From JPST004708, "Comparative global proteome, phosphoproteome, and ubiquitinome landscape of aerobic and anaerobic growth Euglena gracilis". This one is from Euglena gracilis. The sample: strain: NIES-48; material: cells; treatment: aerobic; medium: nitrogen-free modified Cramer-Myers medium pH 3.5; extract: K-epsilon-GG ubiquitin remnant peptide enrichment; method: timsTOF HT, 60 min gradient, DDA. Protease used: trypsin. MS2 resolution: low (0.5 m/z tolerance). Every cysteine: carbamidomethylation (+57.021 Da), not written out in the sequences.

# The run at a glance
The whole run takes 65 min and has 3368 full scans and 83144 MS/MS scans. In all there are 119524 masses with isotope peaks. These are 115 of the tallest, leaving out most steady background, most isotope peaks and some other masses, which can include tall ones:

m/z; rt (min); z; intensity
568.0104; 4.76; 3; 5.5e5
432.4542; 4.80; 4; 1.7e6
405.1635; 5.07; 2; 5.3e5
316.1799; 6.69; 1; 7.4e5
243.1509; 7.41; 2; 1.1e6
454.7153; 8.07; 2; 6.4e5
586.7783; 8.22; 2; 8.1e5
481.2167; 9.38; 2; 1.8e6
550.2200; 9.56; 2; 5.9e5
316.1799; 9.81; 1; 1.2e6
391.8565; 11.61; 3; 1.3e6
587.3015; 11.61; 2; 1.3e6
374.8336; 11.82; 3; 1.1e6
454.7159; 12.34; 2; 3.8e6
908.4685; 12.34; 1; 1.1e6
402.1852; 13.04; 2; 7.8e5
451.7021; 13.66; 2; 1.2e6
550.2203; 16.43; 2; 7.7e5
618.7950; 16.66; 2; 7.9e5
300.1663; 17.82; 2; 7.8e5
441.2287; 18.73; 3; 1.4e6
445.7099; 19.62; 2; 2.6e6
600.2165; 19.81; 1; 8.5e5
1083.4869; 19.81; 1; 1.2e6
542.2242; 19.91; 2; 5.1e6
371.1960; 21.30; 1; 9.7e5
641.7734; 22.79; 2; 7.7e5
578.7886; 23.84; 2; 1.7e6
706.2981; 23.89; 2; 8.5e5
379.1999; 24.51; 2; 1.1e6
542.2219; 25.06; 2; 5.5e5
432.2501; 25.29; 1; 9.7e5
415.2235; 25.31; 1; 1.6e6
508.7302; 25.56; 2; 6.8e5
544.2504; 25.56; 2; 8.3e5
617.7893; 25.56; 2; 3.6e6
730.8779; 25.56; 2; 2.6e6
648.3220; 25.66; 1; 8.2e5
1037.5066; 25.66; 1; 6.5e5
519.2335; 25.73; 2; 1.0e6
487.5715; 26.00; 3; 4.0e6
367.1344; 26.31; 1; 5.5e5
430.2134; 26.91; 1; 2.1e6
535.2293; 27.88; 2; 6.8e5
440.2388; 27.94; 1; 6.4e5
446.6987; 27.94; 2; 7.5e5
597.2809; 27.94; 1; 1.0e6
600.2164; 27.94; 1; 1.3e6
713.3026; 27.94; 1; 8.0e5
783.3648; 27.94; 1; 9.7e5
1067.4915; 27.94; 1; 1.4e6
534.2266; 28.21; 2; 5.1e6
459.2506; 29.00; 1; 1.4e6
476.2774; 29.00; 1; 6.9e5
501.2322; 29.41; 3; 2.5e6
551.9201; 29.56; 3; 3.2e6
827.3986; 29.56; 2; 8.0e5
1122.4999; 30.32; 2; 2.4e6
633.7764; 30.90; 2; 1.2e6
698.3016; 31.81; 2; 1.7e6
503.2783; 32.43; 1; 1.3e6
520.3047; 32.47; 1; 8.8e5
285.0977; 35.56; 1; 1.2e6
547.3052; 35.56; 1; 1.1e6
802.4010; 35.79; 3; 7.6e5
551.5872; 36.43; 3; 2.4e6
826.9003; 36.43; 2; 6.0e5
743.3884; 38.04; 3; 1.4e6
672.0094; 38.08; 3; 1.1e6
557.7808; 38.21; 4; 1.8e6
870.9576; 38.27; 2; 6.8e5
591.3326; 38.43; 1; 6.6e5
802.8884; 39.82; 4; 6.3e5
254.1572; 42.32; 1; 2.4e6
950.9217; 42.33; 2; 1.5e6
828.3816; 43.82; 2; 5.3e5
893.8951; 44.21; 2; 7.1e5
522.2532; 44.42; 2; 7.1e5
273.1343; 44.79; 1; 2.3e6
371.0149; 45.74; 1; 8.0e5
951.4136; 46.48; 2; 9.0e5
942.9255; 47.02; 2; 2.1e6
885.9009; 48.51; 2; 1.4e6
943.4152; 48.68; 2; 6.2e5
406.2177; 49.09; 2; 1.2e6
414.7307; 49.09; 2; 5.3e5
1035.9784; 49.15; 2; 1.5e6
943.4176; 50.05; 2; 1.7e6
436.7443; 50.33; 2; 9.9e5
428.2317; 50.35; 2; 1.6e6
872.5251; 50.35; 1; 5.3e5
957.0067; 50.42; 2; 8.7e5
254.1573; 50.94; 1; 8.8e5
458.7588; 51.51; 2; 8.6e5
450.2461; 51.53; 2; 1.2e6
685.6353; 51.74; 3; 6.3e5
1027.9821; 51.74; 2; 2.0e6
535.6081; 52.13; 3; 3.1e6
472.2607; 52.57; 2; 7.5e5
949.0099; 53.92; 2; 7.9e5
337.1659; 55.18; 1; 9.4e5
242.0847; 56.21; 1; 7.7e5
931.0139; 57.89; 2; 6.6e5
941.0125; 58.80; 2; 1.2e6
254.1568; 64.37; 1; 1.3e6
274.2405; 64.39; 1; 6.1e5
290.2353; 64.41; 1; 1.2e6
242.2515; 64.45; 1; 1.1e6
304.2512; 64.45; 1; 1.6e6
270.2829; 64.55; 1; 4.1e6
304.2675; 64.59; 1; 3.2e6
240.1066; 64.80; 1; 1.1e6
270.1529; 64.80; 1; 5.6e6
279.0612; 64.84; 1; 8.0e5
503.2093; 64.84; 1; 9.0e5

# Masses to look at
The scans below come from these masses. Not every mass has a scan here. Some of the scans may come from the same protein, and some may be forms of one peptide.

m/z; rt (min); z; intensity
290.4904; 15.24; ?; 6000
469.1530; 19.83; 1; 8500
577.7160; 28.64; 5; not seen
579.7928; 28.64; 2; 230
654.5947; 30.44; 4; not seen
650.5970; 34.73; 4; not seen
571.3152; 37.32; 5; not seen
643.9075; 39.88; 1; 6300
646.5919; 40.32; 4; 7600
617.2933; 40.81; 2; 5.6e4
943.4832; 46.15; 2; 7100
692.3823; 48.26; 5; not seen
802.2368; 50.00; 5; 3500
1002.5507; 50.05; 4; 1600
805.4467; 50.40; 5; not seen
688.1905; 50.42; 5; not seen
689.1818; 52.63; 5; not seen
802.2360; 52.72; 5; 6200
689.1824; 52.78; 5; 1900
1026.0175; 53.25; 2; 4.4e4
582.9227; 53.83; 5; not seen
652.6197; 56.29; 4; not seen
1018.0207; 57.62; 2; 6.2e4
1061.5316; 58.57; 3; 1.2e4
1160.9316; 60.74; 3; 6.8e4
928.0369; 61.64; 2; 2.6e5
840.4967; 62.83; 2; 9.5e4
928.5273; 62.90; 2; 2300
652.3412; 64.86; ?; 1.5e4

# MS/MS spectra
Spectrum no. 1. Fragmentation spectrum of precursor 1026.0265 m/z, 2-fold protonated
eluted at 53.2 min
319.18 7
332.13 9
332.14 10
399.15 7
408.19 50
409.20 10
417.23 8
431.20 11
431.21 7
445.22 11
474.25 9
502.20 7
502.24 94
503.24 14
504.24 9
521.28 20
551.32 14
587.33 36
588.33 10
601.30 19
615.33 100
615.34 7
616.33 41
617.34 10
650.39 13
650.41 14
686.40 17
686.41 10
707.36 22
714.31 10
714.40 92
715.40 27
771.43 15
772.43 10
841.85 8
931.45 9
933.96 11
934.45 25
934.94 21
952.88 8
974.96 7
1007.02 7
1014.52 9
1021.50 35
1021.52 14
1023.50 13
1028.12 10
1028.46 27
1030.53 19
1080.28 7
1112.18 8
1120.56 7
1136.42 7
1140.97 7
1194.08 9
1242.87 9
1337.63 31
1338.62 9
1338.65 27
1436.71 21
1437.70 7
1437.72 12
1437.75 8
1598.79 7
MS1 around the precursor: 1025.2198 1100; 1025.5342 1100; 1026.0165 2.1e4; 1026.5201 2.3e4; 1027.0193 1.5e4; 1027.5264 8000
Best match: LAM(+15.99)LGIVGCVGQEWLFNK
Est. probability: 0.99
Source protein: Chloroplast light-harvesting complex I protein (Lhca5, A8HPC6, Euglena gracilis)
Matched peaks:
408.19 → y3 +FNK
521.28 → y4 +L
707.36 → y5 +W
1021.50 → y8 +GQE
1120.56 → y9 +V
1337.63 → y11 +GC
1436.71 → y12 +V
934.45 → y16^2
332.14 → b3 +LAM(+15.99)
445.22 → b4 +L
502.24 → b5 +G
615.33 → b6 +I
714.40 → b7 +V
771.43 → b8 +G
931.45 → b9 +C
1030.53 → b10 +V
417.23 → a4
474.25 → a5
587.33 → a6
686.40 → a7
409.20 → y3 13C
715.40 → b7 13C
1338.62 → y11 13C
1437.70 → y12 13C

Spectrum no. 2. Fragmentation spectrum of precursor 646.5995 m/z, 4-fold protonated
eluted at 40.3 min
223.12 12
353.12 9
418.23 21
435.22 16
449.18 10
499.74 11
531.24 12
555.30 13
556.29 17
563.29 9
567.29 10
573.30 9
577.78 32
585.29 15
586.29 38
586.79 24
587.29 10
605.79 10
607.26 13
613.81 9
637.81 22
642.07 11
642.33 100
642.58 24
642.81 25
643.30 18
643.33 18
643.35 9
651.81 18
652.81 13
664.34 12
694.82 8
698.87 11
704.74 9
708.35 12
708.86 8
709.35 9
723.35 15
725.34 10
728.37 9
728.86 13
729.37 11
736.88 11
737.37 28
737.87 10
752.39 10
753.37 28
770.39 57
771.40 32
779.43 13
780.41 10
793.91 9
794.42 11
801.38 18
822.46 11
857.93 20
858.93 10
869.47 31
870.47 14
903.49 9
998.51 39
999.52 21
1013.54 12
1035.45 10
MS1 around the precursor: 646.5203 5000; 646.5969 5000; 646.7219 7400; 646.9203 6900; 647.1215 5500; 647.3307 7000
Best match: EIKNGRLAMSAMLGLEVQSHITGK
Est. probability: 0.99
Source protein: Chloroplast light-harvesting complex I protein (Lhca5, A8HPC6, Euglena gracilis)
Matched peaks:
418.23 → y4
555.30 → y5 +H
642.33 → y6 +S
770.39 → y7 +Q
869.47 → y8 +V
998.51 → y9 +E
499.74 → y9^2
556.29 → y10^2 +L
1013.54 → b9
586.29 → b11^2 +SA
651.81 → b12^2 +M
708.35 → b13^2 +L
737.37 → b14^2 +G
857.93 → b16^2 +LE
752.39 → y7-18
753.37 → y7-17
435.22 → y8^2 or b12^3
794.42 → b7-17 or b22^3
771.40 → y7 13C
870.47 → y8 13C
999.52 → y9 13C

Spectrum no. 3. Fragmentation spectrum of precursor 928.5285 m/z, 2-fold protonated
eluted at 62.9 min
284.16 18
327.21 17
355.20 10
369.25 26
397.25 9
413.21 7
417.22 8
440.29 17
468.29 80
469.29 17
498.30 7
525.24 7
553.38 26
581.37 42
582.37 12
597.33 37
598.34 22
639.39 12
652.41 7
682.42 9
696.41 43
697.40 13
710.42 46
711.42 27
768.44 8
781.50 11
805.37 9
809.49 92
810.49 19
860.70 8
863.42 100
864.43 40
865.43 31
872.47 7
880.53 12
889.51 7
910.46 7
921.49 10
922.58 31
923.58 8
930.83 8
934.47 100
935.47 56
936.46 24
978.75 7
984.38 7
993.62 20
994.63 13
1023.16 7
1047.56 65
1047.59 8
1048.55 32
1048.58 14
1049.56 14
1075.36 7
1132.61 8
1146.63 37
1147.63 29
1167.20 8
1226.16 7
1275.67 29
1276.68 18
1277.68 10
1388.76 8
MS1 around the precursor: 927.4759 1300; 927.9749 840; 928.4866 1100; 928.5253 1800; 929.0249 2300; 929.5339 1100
Best match: LGLIALQ(+0.98)VIAPLEYWR
Est. probability: 0.99
Source protein: Chloroplast light-harvesting complex I protein (Lhca5, A8HPC6, Euglena gracilis)
Matched peaks:
863.42 → y6
934.47 → y7 +A
1047.56 → y8 +I
1146.63 → y9 +V
1275.67 → y10 +Q(+0.98)
1388.76 → y11 +L
872.47 → y15^2
284.16 → b3 +LGL
397.25 → b4 +I
468.29 → b5 +A
581.37 → b6 +L
710.42 → b7 +Q(+0.98)
809.49 → b8 +V
922.58 → b9 +I
993.62 → b10 +A
369.25 → a4
440.29 → a5
553.38 → a6
682.42 → a7
781.50 → a8
469.29 → b5 13C
582.37 → b6 13C
711.42 → b7 13C
810.49 → b8 13C
864.43 → y6 13C
923.58 → b9 13C
935.47 → y7 13C
994.63 → b10 13C
1147.63 → y9 13C
1276.68 → y10 13C

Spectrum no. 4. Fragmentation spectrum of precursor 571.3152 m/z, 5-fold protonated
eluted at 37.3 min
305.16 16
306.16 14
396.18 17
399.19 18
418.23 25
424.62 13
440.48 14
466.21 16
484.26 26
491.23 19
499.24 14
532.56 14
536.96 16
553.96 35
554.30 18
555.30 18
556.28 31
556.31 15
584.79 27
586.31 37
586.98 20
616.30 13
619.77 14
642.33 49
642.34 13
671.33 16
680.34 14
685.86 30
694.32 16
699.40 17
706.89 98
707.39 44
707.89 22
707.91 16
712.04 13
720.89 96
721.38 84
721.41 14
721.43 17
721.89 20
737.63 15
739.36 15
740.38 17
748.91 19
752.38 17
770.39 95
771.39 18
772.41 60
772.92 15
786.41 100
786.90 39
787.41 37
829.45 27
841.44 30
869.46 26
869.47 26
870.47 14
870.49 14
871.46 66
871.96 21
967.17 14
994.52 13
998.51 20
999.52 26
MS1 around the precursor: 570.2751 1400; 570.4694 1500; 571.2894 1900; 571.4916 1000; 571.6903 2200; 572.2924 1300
Compared with scan 2, this peptide measures about 269.17 Da heavier. Shared peaks include that scan's y4, y5, y6, y7, y8, y9 and y10^2. Shifted by that mass, divided by the ion's charge: that scan's b11^2 to 720.89 (b13^2 here), b14^2 to 871.46 (b16^2 here).
Best match: LREIKNGRLAMSAMLGLEVQSHITGK
Est. probability: 0.99
Source protein: Chloroplast light-harvesting complex I protein (Lhca5, A8HPC6, Euglena gracilis)
Matched peaks:
305.16 → y3 +TGK
418.23 → y4 +I
555.30 → y5 +H
642.33 → y6 +S
770.39 → y7 +Q
869.47 → y8 +V
998.51 → y9 +E
556.28 → y10^2 +L
584.79 → y11^2 +G
706.89 → y13^2 +ML
399.19 → b3 +LRE
720.89 → b13^2
786.90 → b14^2 +M
871.46 → b16^2 +LG
752.38 → y7-18
712.04 → b13-18^2
484.26 → b8^2 or a4
771.39 → y7 13C
870.47 → y8 13C

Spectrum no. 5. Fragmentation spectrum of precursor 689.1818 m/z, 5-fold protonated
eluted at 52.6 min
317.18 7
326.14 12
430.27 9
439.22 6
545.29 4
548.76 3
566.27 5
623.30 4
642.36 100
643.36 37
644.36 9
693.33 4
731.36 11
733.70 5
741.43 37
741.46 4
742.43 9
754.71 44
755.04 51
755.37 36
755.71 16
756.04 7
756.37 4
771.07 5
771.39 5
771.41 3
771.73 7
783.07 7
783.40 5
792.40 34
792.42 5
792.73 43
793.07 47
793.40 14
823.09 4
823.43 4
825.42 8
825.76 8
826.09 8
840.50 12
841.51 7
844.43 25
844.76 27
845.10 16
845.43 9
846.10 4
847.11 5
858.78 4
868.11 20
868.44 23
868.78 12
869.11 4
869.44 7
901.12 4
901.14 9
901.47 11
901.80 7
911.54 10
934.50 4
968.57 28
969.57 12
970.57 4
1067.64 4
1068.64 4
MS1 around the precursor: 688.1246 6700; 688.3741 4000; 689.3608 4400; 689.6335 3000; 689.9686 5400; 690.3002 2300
Best match: VFERMRVSEVYHGRLAM(+15.99)LAIVGAVVPDILGK
Est. probability: 0.80
Runners-up: VFERM(+15.99)RVSEVYHGRLAMLAIVGAVVPDILGK (0.15)
The doubt is over which residue is modified.
Source protein: Chloroplast light-harvesting complex I protein (Lhca5, A8HPC6, Euglena gracilis)
Matched peaks for the leading candidate:
317.18 → y3 +LGK
430.27 → y4 +I
545.29 → y5 +D
642.36 → y6 +P
741.43 → y7 +V
840.50 → y8 +V
911.54 → y9 +A
968.57 → y10 +G
1067.64 → y11 +V
755.04 → b19^3
792.73 → b20^3 +I
844.76 → b22^3 +VG
868.44 → b23^3 +A
901.14 → b24^3 +V
731.36 → b18^3 or y21-18^3
643.36 → y6 13C
841.51 → y8 13C
969.57 → y10 13C

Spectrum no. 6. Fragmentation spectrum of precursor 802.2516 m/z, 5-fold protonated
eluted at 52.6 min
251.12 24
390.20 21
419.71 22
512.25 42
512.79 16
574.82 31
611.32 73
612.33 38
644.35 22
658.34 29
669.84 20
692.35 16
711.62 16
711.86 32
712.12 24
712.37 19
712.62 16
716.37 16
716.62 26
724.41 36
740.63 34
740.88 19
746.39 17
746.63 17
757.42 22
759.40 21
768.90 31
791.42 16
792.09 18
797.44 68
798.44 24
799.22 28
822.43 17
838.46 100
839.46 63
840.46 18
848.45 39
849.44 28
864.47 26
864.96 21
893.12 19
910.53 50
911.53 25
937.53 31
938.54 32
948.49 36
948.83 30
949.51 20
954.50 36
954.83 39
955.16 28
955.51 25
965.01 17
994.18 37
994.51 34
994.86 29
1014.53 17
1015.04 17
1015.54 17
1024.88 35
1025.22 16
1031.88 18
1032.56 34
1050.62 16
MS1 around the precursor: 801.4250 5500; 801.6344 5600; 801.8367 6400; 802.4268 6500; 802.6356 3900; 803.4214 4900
Best match: EAEIKNGRLALTGMLGLEVQRHVTGVSPLVNLVEHVK
Est. probability: 0.90
Source protein: Chloroplast light-harvesting complex I protein (Lhca5, A8HPC6, Euglena gracilis)
Matched peaks:
512.25 → y4
611.32 → y5 +V
724.41 → y6 +L
838.46 → y7 +N
419.71 → y7^2
937.53 → y8 +V
1050.62 → y9 +L
746.63 → y14^2
864.47 → y16^2 +HV
938.54 → y26^3
954.50 → b27^3
994.51 → b9-17
612.33 → y5 13C
839.46 → y7 13C

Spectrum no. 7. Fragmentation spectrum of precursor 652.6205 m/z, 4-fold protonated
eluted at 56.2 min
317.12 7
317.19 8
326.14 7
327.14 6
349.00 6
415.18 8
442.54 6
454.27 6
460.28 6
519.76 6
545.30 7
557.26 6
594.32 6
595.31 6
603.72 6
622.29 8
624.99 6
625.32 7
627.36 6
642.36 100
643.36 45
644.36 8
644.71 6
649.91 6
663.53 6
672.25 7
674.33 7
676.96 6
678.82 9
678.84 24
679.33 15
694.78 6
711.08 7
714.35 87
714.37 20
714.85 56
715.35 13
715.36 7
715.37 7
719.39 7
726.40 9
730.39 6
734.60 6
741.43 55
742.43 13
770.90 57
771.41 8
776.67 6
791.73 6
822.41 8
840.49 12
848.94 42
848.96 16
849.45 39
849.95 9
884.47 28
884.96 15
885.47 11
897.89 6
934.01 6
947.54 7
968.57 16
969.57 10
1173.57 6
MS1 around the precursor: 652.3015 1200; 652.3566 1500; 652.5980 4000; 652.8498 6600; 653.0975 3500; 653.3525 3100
Best match: VSEVYHGRLAMLAIVGAVVPDILGK
Est. probability: 0.99
Source protein: Chloroplast light-harvesting complex I protein (Lhca5, A8HPC6, Euglena gracilis)
Matched peaks:
317.19 → y3 +LGK
545.30 → y5 +DI
642.36 → y6 +P
741.43 → y7 +V
840.49 → y8 +V
968.57 → y10 +GA
415.18 → b4
622.29 → b11^2
678.84 → b12^2 +L
714.35 → b13^2 +A
770.90 → b14^2 +I
848.94 → b16^2 +VG
884.47 → b17^2 +A
934.01 → b18^2 +V
625.32 → y6-17
643.36 → y6 13C
742.43 → y7 13C
969.57 → y10 13C

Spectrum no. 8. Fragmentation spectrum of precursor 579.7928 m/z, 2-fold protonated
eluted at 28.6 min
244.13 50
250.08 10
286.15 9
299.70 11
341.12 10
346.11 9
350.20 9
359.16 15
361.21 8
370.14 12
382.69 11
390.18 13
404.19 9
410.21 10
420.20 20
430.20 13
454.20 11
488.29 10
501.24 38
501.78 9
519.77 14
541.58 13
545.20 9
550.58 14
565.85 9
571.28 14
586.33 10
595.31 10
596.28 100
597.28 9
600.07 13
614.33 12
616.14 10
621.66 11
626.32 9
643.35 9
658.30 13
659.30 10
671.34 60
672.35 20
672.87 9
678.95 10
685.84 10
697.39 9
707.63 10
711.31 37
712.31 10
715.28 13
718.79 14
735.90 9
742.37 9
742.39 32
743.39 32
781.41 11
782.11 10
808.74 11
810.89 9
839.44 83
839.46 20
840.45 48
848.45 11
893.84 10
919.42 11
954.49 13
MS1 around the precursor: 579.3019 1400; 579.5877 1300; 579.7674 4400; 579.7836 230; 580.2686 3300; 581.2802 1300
Best match: GFDPAGLAADPK
Est. probability: 0.99
Source protein: Chloroplast light-harvesting complex I protein (Lhca5, A8HPC6, Euglena gracilis)
Matched peaks:
244.13 → y2 +PK
359.16 → y3 +D
430.20 → y4 +A
501.24 → y5 +A
614.33 → y6 +L
671.34 → y7 +G
742.39 → y8 +A
839.44 → y9 +P
420.20 → y9^2
954.49 → y10 +D
488.29 → b5
545.20 → b6 +G
658.30 → b7 +L
341.12 → y3-18
711.31 → b8-18
672.35 → y7 13C
712.31 → b8-18 13C

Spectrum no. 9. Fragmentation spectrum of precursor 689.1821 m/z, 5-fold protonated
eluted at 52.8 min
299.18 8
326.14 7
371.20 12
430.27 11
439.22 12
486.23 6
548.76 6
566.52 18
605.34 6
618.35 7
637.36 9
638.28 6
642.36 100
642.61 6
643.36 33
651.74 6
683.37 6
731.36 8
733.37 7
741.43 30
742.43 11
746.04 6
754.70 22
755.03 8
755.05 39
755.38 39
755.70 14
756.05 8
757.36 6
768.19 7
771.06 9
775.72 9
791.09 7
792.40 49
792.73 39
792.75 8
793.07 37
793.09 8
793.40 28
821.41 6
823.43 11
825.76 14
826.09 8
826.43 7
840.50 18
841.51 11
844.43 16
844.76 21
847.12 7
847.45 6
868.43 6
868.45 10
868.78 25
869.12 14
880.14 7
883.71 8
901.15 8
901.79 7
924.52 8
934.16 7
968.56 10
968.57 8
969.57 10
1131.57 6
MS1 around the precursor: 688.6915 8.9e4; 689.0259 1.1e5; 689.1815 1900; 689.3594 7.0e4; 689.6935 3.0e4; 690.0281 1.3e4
Best match: VFERMRVSEVYHGRLAM(+15.99)LAIVGAVVPDILGK
Est. probability: 0.45
Runners-up: VFERM(+15.99)RVSEVYHGRLAMLAIVGAVVPDILGK (0.45)
The doubt is over which residue is modified.
Source protein: Chloroplast light-harvesting complex I protein (Lhca5, A8HPC6, Euglena gracilis)
Matched peaks for the leading candidate:
430.27 → y4
642.36 → y6 +PD
741.43 → y7 +V
371.20 → y7^2
840.50 → y8 +V
968.56 → y10 +GA
637.36 → y19^3
1131.57 → b19^2
755.05 → b19^3
792.73 → b20^3 +I
825.76 → b21^3 +V
844.76 → b22^3 +G
868.45 → b23^3 +A
901.15 → b24^3 +V
299.18 → y3-18
823.43 → y8-17
742.43 → y7 13C
841.51 → y8 13C

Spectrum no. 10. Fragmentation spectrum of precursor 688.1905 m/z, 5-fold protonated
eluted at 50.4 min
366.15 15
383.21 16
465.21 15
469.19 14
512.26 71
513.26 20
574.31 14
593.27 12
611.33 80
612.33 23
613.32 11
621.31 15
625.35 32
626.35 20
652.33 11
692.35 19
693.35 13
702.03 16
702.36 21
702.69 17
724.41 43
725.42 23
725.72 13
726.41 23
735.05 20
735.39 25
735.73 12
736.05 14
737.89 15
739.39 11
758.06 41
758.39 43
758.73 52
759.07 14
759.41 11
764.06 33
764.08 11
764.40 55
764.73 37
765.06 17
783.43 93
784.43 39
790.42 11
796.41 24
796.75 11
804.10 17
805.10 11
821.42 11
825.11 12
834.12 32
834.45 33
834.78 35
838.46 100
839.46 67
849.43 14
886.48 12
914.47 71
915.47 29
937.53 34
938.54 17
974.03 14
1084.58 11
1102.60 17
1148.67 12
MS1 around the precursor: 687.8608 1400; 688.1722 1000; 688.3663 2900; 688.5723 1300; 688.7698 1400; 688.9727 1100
Relative to scan 6, this peptide measures about 570.31 Da lighter. The peaks in common include scan 6's y5, y6, y7 and y8. Shifted by that mass, divided by the ion's charge: scan 6's b27^3 to 764.40 (b22^3 here).
Best match: NGRLALTGMLGLEVQRHVTGVSPLVNLVEHVK
Est. probability: 0.99
Source protein: Chloroplast light-harvesting complex I protein (Lhca5, A8HPC6, Euglena gracilis)
Matched peaks:
383.21 → y3 +HVK
611.33 → y5 +VE
724.41 → y6 +L
838.46 → y7 +N
937.53 → y8 +V
574.31 → y10^2 +PL
625.35 → b6
726.41 → b7 +T
783.43 → b8 +G
914.47 → b9 +M
1084.58 → b11 +LG
974.03 → b18^2
764.40 → b22^3
834.45 → b24^3 +PL
366.15 → y3-17
821.42 → y7-17
886.48 → a9
512.26 → y4 or b5
612.33 → y5 13C
725.42 → y6 13C
784.43 → b8 13C
839.46 → y7 13C
915.47 → b9 13C
938.54 → y8 13C

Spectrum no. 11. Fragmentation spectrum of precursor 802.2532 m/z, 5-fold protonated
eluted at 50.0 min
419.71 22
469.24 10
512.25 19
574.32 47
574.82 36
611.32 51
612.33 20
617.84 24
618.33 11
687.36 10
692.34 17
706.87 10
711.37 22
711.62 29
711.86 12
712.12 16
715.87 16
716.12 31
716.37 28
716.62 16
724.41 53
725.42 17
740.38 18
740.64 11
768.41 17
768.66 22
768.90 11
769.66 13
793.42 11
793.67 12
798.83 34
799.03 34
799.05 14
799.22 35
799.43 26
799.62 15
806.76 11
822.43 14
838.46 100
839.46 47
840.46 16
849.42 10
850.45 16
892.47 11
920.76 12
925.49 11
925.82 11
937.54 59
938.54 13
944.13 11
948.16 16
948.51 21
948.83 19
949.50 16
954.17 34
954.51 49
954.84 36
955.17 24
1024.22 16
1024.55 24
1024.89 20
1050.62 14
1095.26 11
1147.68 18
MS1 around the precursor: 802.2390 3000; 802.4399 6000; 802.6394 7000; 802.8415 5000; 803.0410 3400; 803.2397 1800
The same precursor as scan 6, but 3 min earlier. The peaks in common include scan 6's b27^3, y4, y5, y6, y7, y8 and y9.
Best match: EAEIKNGRLALTGMLGLEVQRHVTGVSPLVNLVEHVK
Est. probability: 0.90
Source protein: Chloroplast light-harvesting complex I protein (Lhca5, A8HPC6, Euglena gracilis)
Matched peaks:
512.25 → y4
611.32 → y5 +V
724.41 → y6 +L
838.46 → y7 +N
937.54 → y8 +V
1050.62 → y9 +L
1147.68 → y10 +P
574.32 → y10^2
799.62 → b15^2
954.51 → b27^3
799.03 → precursor-18^5
612.33 → y5 13C
725.42 → y6 13C
839.46 → y7 13C
938.54 → y8 13C

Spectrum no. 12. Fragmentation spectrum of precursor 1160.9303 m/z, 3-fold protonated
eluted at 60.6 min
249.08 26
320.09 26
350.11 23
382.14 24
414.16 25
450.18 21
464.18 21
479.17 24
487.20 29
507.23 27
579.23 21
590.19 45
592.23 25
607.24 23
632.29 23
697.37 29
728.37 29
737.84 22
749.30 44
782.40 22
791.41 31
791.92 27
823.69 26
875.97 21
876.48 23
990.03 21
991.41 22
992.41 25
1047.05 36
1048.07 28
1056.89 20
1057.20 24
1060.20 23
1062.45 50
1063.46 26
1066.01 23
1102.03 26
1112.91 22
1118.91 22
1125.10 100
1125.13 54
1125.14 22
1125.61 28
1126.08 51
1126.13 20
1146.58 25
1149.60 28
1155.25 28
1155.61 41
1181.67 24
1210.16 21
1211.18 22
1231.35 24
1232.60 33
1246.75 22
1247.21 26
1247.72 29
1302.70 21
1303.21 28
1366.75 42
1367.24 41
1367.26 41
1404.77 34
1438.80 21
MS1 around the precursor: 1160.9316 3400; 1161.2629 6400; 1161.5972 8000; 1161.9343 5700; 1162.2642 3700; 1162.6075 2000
Best match: GAWYEAAQNAGIGVNEVAVFTAAYGVVEVARGLK
Est. probability: 0.90
Source protein: Chloroplast light-harvesting complex I protein (Lhca5, A8HPC6, Euglena gracilis)
Matched peaks:
791.41 → y15^2
876.48 → y17^2 +AV
990.03 → y19^2 +EV
1047.05 → y20^2 +N
1125.10 → y22^2 +GV
1181.67 → y23^2 +I
1210.16 → y24^2 +G
1303.21 → y26^2 +NA
1366.75 → y27^2 +Q
607.24 → b5
749.30 → b7 +AA
991.41 → b9 +QN
1062.45 → b10 +A
1232.60 → b12 +GI
1066.01 → b21-18^2
1247.21 → b25-18^2
450.18 → a4
579.23 → a5
1155.25 → precursor-18^3
1063.46 → b10 13C

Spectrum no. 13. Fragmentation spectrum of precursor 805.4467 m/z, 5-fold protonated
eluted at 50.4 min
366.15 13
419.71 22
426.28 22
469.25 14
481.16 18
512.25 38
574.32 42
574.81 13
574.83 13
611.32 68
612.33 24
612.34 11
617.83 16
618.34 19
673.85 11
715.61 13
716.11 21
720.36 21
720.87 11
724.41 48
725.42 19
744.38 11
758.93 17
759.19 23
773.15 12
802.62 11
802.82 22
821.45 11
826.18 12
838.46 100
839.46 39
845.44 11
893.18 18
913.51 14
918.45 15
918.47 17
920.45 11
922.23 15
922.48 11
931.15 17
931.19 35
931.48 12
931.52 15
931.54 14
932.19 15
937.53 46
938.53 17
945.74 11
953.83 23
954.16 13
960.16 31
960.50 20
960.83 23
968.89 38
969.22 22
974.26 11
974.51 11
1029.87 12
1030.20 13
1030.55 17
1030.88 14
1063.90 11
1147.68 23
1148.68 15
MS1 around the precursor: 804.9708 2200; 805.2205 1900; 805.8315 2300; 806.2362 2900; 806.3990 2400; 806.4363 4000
Relative to scan 11, the neutral mass is about 15.97 Da heavier. Shared peaks include scan 11's y4, y5, y6, y7, y8, y10 and y10^2.
Best match: EAEIKNGRLALTGM(+15.99)LGLEVQRHVTGVSPLVNLVEHVK
Est. probability: 0.60
Runners-up: anything else (0.40)
Source protein: Chloroplast light-harvesting complex I protein (Lhca5, A8HPC6, Euglena gracilis), if the peptide is right
Matched peaks:
512.25 → y4
611.32 → y5 +V
724.41 → y6 +L
838.46 → y7 +N
419.71 → y7^2
937.53 → y8 +V
469.25 → y8^2
1147.68 → y10 +PL
574.32 → y10^2
617.83 → y11^2 +S
366.15 → y3-17
821.45 → y7-17
612.33 → y5 13C
725.42 → y6 13C
839.46 → y7 13C
938.53 → y8 13C

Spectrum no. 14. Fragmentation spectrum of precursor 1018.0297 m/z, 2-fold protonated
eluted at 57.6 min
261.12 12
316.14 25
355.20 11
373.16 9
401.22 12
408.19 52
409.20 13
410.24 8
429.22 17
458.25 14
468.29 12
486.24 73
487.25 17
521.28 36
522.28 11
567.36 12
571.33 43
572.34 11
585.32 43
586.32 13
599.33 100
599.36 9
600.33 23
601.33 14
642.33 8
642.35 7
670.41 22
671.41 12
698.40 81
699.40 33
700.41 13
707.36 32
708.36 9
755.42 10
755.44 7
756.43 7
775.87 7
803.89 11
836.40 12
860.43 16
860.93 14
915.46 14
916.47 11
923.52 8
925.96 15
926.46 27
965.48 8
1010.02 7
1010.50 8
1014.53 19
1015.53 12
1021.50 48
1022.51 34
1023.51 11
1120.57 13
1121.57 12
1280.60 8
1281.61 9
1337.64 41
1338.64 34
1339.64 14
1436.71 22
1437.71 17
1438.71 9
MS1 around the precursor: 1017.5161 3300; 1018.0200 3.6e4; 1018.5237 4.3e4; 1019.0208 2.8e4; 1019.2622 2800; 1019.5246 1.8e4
Relative to scan 1, this peptide measures about 15.99 Da lighter. Shared peaks include scan 1's y3, y4, y5, y8, y9, y11 and y12. Moved by the same mass: scan 1's b3 to 316.14, b4 to 429.22, b5 to 486.24, b6 to 599.33, b7 to 698.40.
Best match: LAMLGIVGCVGQEWLFNK
Est. probability: 0.99
Source protein: Chloroplast light-harvesting complex I protein (Lhca5, A8HPC6, Euglena gracilis)
Matched peaks:
261.12 → y2 +NK
408.19 → y3 +F
521.28 → y4 +L
707.36 → y5 +W
836.40 → y6 +E
1021.50 → y8 +GQ
1120.57 → y9 +V
1280.60 → y10 +C
1337.64 → y11 +G
1436.71 → y12 +V
775.87 → y13^2 +I
803.89 → y14^2 +G
860.43 → y15^2 +L
926.46 → y16^2 +M
316.14 → b3 +LAM
429.22 → b4 +L
486.24 → b5 +G
599.33 → b6 +I
698.40 → b7 +V
755.42 → b8 +G
915.46 → b9 +C
1014.53 → b10 +V
468.29 → b5-18
401.22 → a4
458.25 → a5
571.33 → a6
670.41 → a7
409.20 → y3 13C
487.25 → b5 13C
522.28 → y4 13C
699.40 → b7 13C
708.36 → y5 13C
1015.53 → b10 13C
1022.51 → y8 13C
1338.64 → y11 13C
1437.71 → y12 13C

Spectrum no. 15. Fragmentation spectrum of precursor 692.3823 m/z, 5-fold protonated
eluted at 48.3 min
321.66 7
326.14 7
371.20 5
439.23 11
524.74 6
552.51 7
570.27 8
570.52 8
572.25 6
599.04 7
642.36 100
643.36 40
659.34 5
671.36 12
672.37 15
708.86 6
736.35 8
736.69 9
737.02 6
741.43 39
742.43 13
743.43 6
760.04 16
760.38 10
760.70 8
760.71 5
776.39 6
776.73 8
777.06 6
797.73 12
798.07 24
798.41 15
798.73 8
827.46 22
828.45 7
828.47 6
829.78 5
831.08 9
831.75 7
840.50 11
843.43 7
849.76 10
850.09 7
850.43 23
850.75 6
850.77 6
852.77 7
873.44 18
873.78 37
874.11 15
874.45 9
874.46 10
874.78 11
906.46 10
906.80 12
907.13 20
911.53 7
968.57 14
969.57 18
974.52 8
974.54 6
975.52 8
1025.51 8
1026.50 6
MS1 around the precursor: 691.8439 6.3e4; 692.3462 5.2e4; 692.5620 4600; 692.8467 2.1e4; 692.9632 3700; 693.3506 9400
Against scan 7, this peptide measures about 850.42 Da heavier. Recurring here: scan 7's y6, y7, y8 and y10.
Best match: VFERM(+15.99)RVSEVYHGRLAM(+15.99)LAIVGAVVPDILGK
Est. probability: 0.90
Source protein: Chloroplast light-harvesting complex I protein (Lhca5, A8HPC6, Euglena gracilis)
Matched peaks:
642.36 → y6
741.43 → y7 +V
840.50 → y8 +V
911.53 → y9 +A
968.57 → y10 +G
736.69 → b18^3
760.38 → b19^3 +A
798.07 → b20^3 +I
831.08 → b21^3 +V
873.78 → b23^3 +GA
906.80 → b24^3 +V
643.36 → y6 13C
742.43 → y7 13C

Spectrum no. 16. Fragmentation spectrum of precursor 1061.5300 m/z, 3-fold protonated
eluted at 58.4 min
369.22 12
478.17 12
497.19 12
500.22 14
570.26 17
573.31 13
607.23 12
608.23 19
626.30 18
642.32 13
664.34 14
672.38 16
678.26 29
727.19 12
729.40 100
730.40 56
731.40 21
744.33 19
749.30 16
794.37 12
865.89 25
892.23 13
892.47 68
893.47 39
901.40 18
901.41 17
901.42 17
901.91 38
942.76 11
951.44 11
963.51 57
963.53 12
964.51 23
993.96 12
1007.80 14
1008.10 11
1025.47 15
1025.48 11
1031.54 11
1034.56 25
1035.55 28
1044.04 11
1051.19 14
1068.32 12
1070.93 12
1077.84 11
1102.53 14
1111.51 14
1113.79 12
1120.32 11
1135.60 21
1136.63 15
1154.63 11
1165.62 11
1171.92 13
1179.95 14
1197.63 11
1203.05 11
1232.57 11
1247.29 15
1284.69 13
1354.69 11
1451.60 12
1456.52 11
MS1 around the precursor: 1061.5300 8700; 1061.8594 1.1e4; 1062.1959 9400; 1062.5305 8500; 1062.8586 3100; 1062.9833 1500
Relative to scan 12, the neutral mass is about 298.20 Da lighter. The peaks in common include that scan's b5, b7 and b12.
Best match: GAWYEAAQNAGIGVNEVAVFTAAYGVVEVAR
Est. probability: 0.90
Source protein: Chloroplast light-harvesting complex I protein (Lhca5, A8HPC6, Euglena gracilis)
Matched peaks:
573.31 → y5
672.38 → y6 +V
729.40 → y7 +G
892.47 → y8 +Y
963.51 → y9 +A
1034.56 → y10 +A
1135.60 → y11 +T
478.17 → b4
607.23 → b5 +E
678.26 → b6 +A
749.30 → b7 +A
1232.57 → b12
865.89 → b17^2
901.91 → b18^2 +A
951.44 → b19^2 +V
1247.29 → b25-18^2
730.40 → y7 13C
893.47 → y8 13C
1136.63 → y11 13C

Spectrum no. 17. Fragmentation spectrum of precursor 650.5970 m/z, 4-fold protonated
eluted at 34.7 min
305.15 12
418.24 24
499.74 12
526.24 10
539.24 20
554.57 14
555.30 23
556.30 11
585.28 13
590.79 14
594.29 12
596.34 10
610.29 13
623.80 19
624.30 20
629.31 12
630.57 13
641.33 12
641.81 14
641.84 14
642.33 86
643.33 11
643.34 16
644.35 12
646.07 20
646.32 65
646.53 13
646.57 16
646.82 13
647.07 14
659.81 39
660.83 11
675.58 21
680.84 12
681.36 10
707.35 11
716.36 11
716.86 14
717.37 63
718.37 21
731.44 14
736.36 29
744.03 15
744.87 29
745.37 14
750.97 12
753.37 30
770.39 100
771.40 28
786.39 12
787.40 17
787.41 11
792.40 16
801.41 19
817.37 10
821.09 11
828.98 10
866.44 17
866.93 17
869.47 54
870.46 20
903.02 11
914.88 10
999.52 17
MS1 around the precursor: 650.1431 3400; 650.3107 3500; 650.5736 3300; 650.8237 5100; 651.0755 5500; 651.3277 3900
Compared with scan 2, this peptide measures about 15.99 Da heavier. The peaks in common include scan 2's y4, y5, y6, y7 and y8. Moved by the same mass, divided by the ion's charge: that scan's b11^2 to 594.29, b12^2 to 659.81, b13^2 to 716.36, b14^2 to 744.87.
Best match: EIKNGRLAM(+15.99)SAMLGLEVQSHITGK
Est. probability: 0.95
Source protein: Chloroplast light-harvesting complex I protein (Lhca5, A8HPC6, Euglena gracilis)
Matched peaks:
305.15 → y3 +TGK
418.24 → y4 +I
555.30 → y5 +H
642.33 → y6 +S
770.39 → y7 +Q
869.47 → y8 +V
641.33 → y12^2
594.29 → b11^2
659.81 → b12^2 +M
716.36 → b13^2 +L
744.87 → b14^2 +G
801.41 → b15^2 +L
624.30 → y6-18
753.37 → y7-17
681.36 → b6-17
707.35 → y13^2 or b13-18^2
646.32 → precursor-18^4
556.30 → y5 13C
643.33 → y6 13C
771.40 → y7 13C
870.46 → y8 13C

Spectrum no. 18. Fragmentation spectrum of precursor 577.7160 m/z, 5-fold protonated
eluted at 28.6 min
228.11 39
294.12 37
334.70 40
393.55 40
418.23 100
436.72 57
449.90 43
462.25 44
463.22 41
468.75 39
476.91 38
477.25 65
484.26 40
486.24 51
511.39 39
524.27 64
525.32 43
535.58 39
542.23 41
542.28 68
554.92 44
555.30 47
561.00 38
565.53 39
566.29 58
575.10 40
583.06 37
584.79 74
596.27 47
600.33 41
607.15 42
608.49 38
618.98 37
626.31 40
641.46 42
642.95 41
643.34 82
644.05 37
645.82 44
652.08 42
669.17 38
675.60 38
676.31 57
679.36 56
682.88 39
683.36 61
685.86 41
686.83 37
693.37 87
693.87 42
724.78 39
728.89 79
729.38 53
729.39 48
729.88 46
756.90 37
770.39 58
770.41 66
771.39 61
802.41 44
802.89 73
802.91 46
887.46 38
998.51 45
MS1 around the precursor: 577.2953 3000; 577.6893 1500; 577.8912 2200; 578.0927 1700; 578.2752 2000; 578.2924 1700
Relative to scan 4, this peptide measures about 32.00 Da heavier. The peaks in common include that scan's y4, y5, y7 and y9. Moved by the same mass, divided by the ion's charge: that scan's b14^2 to 802.89, b16^2 to 887.46.
Best match: LREIKNGRLAM(+15.99)SAM(+15.99)LGLEVQSHITGK
Est. probability: 0.90
Source protein: Chloroplast light-harvesting complex I protein (Lhca5, A8HPC6, Euglena gracilis)
Matched peaks:
418.23 → y4
555.30 → y5 +H
770.41 → y7 +QS
998.51 → y9 +EV
728.89 → b13^2
802.89 → b14^2 +M(+15.99)
887.46 → b16^2 +LG

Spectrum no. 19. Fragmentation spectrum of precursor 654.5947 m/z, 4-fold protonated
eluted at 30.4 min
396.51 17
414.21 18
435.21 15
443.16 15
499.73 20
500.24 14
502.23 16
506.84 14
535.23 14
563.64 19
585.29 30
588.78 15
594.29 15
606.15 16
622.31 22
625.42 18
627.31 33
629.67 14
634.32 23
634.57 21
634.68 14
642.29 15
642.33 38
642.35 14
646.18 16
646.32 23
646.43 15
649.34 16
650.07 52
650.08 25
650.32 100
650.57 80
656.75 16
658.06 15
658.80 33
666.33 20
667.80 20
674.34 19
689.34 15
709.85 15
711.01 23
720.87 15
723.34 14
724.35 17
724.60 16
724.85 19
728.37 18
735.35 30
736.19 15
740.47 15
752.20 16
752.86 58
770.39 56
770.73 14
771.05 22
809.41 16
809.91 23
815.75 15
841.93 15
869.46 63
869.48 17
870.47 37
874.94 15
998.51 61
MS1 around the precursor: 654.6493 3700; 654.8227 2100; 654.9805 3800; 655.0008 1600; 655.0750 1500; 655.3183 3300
Compared with scan 17, this peptide measures about 15.99 Da heavier. The peaks in common include scan 17's y6, y7 and y8. Shifted by that mass, divided by the ion's charge: that scan's b12^2 to 667.80, b13^2 to 724.35, b14^2 to 752.86, b15^2 to 809.41.
Best match: EIKNGRLAM(+15.99)SAM(+15.99)LGLEVQSHITGK
Est. probability: 0.90
Source protein: Chloroplast light-harvesting complex I protein (Lhca5, A8HPC6, Euglena gracilis)
Matched peaks:
642.33 → y6
770.39 → y7 +Q
869.46 → y8 +V
998.51 → y9 +E
667.80 → b12^2
724.35 → b13^2 +L
752.86 → b14^2 +G
809.41 → b15^2 +L
658.80 → b18^3 or b12-18^2
650.32 → precursor-18^4

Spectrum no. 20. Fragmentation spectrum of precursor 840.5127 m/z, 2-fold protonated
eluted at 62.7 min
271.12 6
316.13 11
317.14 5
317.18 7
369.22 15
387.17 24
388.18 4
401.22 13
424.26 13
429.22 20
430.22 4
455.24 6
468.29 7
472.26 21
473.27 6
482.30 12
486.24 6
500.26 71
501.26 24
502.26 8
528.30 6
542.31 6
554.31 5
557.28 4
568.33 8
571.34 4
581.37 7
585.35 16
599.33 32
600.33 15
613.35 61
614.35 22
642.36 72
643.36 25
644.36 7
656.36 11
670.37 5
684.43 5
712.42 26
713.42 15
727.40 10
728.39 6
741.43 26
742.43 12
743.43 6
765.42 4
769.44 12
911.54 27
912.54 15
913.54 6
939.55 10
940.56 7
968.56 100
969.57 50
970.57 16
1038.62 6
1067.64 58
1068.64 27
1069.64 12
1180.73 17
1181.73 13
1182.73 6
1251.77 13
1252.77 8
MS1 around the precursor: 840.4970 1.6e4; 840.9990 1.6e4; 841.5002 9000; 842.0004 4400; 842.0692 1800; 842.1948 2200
Against scan 7, the neutral mass is about 927.44 Da lighter. Recurring here: scan 7's y3, y6, y7 and y10.
Best match: LAMLAIVGAVVPDILGK
Est. probability: 0.99
Source protein: Chloroplast light-harvesting complex I protein (Lhca5, A8HPC6, Euglena gracilis)
Matched peaks:
317.18 → y3 +LGK
642.36 → y6 +PDI
741.43 → y7 +V
911.54 → y9 +AV
968.56 → y10 +G
1067.64 → y11 +V
1180.73 → y12 +I
1251.77 → y13 +A
316.13 → b3 +LAM
429.22 → b4 +L
500.26 → b5 +A
613.35 → b6 +I
712.42 → b7 +V
769.44 → b8 +G
939.55 → b10 +AV
1038.62 → b11 +V
528.30 → y5-17
482.30 → b5-18
401.22 → a4
472.26 → a5
585.35 → a6
684.43 → a7
501.26 → b5 13C
614.35 → b6 13C
643.36 → y6 13C
713.42 → b7 13C
742.43 → y7 13C
912.54 → y9 13C
940.56 → b10 13C
969.57 → y10 13C
1068.64 → y11 13C
1181.73 → y12 13C
1252.77 → y13 13C

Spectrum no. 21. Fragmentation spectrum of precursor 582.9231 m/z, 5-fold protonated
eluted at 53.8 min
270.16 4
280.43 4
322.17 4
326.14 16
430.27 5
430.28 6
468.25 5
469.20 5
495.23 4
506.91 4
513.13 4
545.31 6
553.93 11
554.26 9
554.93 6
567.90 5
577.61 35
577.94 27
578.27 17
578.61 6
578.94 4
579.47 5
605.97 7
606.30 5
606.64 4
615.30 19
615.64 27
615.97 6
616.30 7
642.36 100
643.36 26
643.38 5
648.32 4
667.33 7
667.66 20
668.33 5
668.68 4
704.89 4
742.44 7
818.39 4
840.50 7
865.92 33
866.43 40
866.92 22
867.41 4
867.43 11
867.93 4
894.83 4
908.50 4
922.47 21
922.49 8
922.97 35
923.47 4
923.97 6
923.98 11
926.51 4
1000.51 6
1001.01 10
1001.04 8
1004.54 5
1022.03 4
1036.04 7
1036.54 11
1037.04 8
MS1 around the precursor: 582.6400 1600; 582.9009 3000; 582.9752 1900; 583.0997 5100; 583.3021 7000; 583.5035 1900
Against scan 15, the neutral mass is about 547.30 Da lighter. The peaks in common include that scan's y6. Moved by the same mass, divided by the ion's charge: that scan's b18^3 to 554.26 (b14^3 here), b19^3 to 577.61 (b15^3 here), b20^3 to 615.64 (b16^3 here).
Best match: M(+15.99)RVSEVYHGRLAMLAIVGAVVPDILGK
Est. probability: 0.80
Runners-up: MRVSEVYHGRLAM(+15.99)LAIVGAVVPDILGK (0.10)
The doubt is over which residue is modified.
Source protein: Chloroplast light-harvesting complex I protein (Lhca5, A8HPC6, Euglena gracilis)
Matched peaks for the leading candidate:
430.28 → y4
545.31 → y5 +D
642.36 → y6 +P
554.26 → b14^3
866.43 → b15^2 +A
577.61 → b15^3
922.97 → b16^2 +I
615.64 → b16^3
1001.01 → b18^2 +VG
667.66 → b18^3
1036.54 → b19^2 +A
643.36 → y6 13C

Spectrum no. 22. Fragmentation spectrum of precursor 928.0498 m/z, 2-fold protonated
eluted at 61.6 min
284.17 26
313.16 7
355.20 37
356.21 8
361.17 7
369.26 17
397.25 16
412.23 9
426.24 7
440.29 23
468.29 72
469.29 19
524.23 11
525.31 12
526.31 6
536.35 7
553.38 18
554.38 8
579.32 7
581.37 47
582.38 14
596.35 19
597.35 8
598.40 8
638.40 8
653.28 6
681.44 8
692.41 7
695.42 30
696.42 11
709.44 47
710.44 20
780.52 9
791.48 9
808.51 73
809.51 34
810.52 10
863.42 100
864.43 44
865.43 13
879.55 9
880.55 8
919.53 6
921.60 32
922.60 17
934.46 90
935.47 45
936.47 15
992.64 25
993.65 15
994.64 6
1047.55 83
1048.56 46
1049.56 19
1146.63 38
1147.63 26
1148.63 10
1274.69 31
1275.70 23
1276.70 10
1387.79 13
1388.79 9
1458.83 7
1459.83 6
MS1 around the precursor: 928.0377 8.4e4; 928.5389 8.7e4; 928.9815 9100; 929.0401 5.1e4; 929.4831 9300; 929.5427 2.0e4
Compared with scan 3, the neutral mass is about 0.96 Da lighter. Recurring here: scan 3's b3, b4, b5, b6, y6, y7, y8 and y9.
Best match: LGLIALQVIAPLEYWR
Est. probability: 0.99
Source protein: Chloroplast light-harvesting complex I protein (Lhca5, A8HPC6, Euglena gracilis)
Matched peaks:
361.17 → y2 +WR
524.23 → y3 +Y
653.28 → y4 +E
863.42 → y6 +PL
934.46 → y7 +A
1047.55 → y8 +I
1146.63 → y9 +V
1274.69 → y10 +Q
1387.79 → y11 +L
1458.83 → y12 +A
284.17 → b3 +LGL
397.25 → b4 +I
468.29 → b5 +A
581.37 → b6 +L
709.44 → b7 +Q
808.51 → b8 +V
921.60 → b9 +I
992.64 → b10 +A
692.41 → b7-17
791.48 → b8-17
369.26 → a4
440.29 → a5
553.38 → a6
681.44 → a7
780.52 → a8
469.29 → b5 13C
582.38 → b6 13C
710.44 → b7 13C
809.51 → b8 13C
864.43 → y6 13C
922.60 → b9 13C
935.47 → y7 13C
993.65 → b10 13C
1048.56 → y8 13C
1147.63 → y9 13C
1275.70 → y10 13C
1388.79 → y11 13C
1459.83 → y12 13C

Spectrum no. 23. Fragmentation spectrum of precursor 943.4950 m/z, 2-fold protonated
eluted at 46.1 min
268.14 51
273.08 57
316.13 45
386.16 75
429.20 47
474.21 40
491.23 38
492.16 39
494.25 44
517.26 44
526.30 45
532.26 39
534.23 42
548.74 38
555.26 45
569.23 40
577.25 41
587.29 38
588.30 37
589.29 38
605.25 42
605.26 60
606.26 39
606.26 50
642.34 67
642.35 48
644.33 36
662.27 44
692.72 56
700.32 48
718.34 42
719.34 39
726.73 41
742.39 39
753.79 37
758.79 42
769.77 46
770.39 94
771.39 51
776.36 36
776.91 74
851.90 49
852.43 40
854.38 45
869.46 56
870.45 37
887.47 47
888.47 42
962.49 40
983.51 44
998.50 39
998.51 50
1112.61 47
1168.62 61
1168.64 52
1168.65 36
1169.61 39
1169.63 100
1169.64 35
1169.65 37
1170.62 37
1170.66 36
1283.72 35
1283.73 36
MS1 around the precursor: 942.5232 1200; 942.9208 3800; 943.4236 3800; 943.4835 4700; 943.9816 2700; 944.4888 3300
Compared with scan 2, the neutral mass is about 697.39 Da lighter. Recurring here: that scan's y5, y6, y7, y8 and y9. Moved by the same mass: scan 2's b9 to 316.13 (b3 here).
Best match: LAMSAMLGLEVQSHITGK
Est. probability: 0.99
Source protein: Chloroplast light-harvesting complex I protein (Lhca5, A8HPC6, Euglena gracilis)
Matched peaks:
555.26 → y5
642.34 → y6 +S
770.39 → y7 +Q
869.46 → y8 +V
998.51 → y9 +E
1168.62 → y11 +GL
742.39 → y14^2 +AML
316.13 → b3 +LAM
474.21 → b5 +SA
605.26 → b6 +M
718.34 → b7 +L
587.29 → b6-18
700.32 → b7-18
771.39 → y7 13C
870.45 → y8 13C

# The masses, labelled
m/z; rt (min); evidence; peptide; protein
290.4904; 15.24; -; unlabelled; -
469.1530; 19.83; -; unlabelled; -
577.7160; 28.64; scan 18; LREIKNGRLAM(+15.99)SAM(+15.99)LGLEVQSHITGK; Lhca5
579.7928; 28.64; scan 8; GFDPAGLAADPK; Lhca5
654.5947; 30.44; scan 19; EIKNGRLAM(+15.99)SAM(+15.99)LGLEVQSHITGK; Lhca5
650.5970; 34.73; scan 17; EIKNGRLAM(+15.99)SAMLGLEVQSHITGK; Lhca5
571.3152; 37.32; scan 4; LREIKNGRLAMSAMLGLEVQSHITGK; Lhca5
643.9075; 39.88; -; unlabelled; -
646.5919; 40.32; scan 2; EIKNGRLAMSAMLGLEVQSHITGK; Lhca5
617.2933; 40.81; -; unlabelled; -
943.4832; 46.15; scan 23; LAMSAMLGLEVQSHITGK; Lhca5
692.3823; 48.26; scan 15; VFERM(+15.99)RVSEVYHGRLAM(+15.99)LAIVGAVVPDILGK; Lhca5
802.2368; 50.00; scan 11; EAEIKNGRLALTGMLGLEVQRHVTGVSPLVNLVEHVK; Lhca5
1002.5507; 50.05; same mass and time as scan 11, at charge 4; EAEIKNGRLALTGMLGLEVQRHVTGVSPLVNLVEHVK; Lhca5
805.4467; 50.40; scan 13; EAEIKNGRLALTGM(+15.99)LGLEVQRHVTGVSPLVNLVEHVK (uncertain); Lhca5, if the peptide is right
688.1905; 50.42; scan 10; NGRLALTGMLGLEVQRHVTGVSPLVNLVEHVK; Lhca5
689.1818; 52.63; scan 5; VFERMRVSEVYHGRLAM(+15.99)LAIVGAVVPDILGK (site uncertain); Lhca5
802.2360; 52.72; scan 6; EAEIKNGRLALTGMLGLEVQRHVTGVSPLVNLVEHVK; Lhca5
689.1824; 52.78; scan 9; VFERMRVSEVYHGRLAM(+15.99)LAIVGAVVPDILGK (site uncertain); Lhca5
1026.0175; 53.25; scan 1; LAM(+15.99)LGIVGCVGQEWLFNK; Lhca5
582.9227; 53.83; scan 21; M(+15.99)RVSEVYHGRLAMLAIVGAVVPDILGK (site uncertain); Lhca5
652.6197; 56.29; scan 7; VSEVYHGRLAMLAIVGAVVPDILGK; Lhca5
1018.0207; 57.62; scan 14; LAMLGIVGCVGQEWLFNK; Lhca5
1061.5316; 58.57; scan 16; GAWYEAAQNAGIGVNEVAVFTAAYGVVEVAR; Lhca5
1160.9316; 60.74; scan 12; GAWYEAAQNAGIGVNEVAVFTAAYGVVEVARGLK; Lhca5
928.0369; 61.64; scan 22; LGLIALQVIAPLEYWR; Lhca5
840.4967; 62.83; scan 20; LAMLAIVGAVVPDILGK; Lhca5
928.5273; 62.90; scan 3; LGLIALQ(+0.98)VIAPLEYWR; Lhca5
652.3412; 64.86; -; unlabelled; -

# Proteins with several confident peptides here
- Scans 1, 2, 3, 4, 5, 6, 7, 8, 9, 10, 11, 12, 14, 15, 16, 17, 18, 19, 20, 21, 22 and 23: 14 peptides of Chloroplast light-harvesting complex I protein (Lhca5, A8HPC6, Euglena gracilis). These scans cover residues 56-73, 87-102, 134-159, 217-293 and 317-353 of its 926 residues. Scan 13 may belong here too.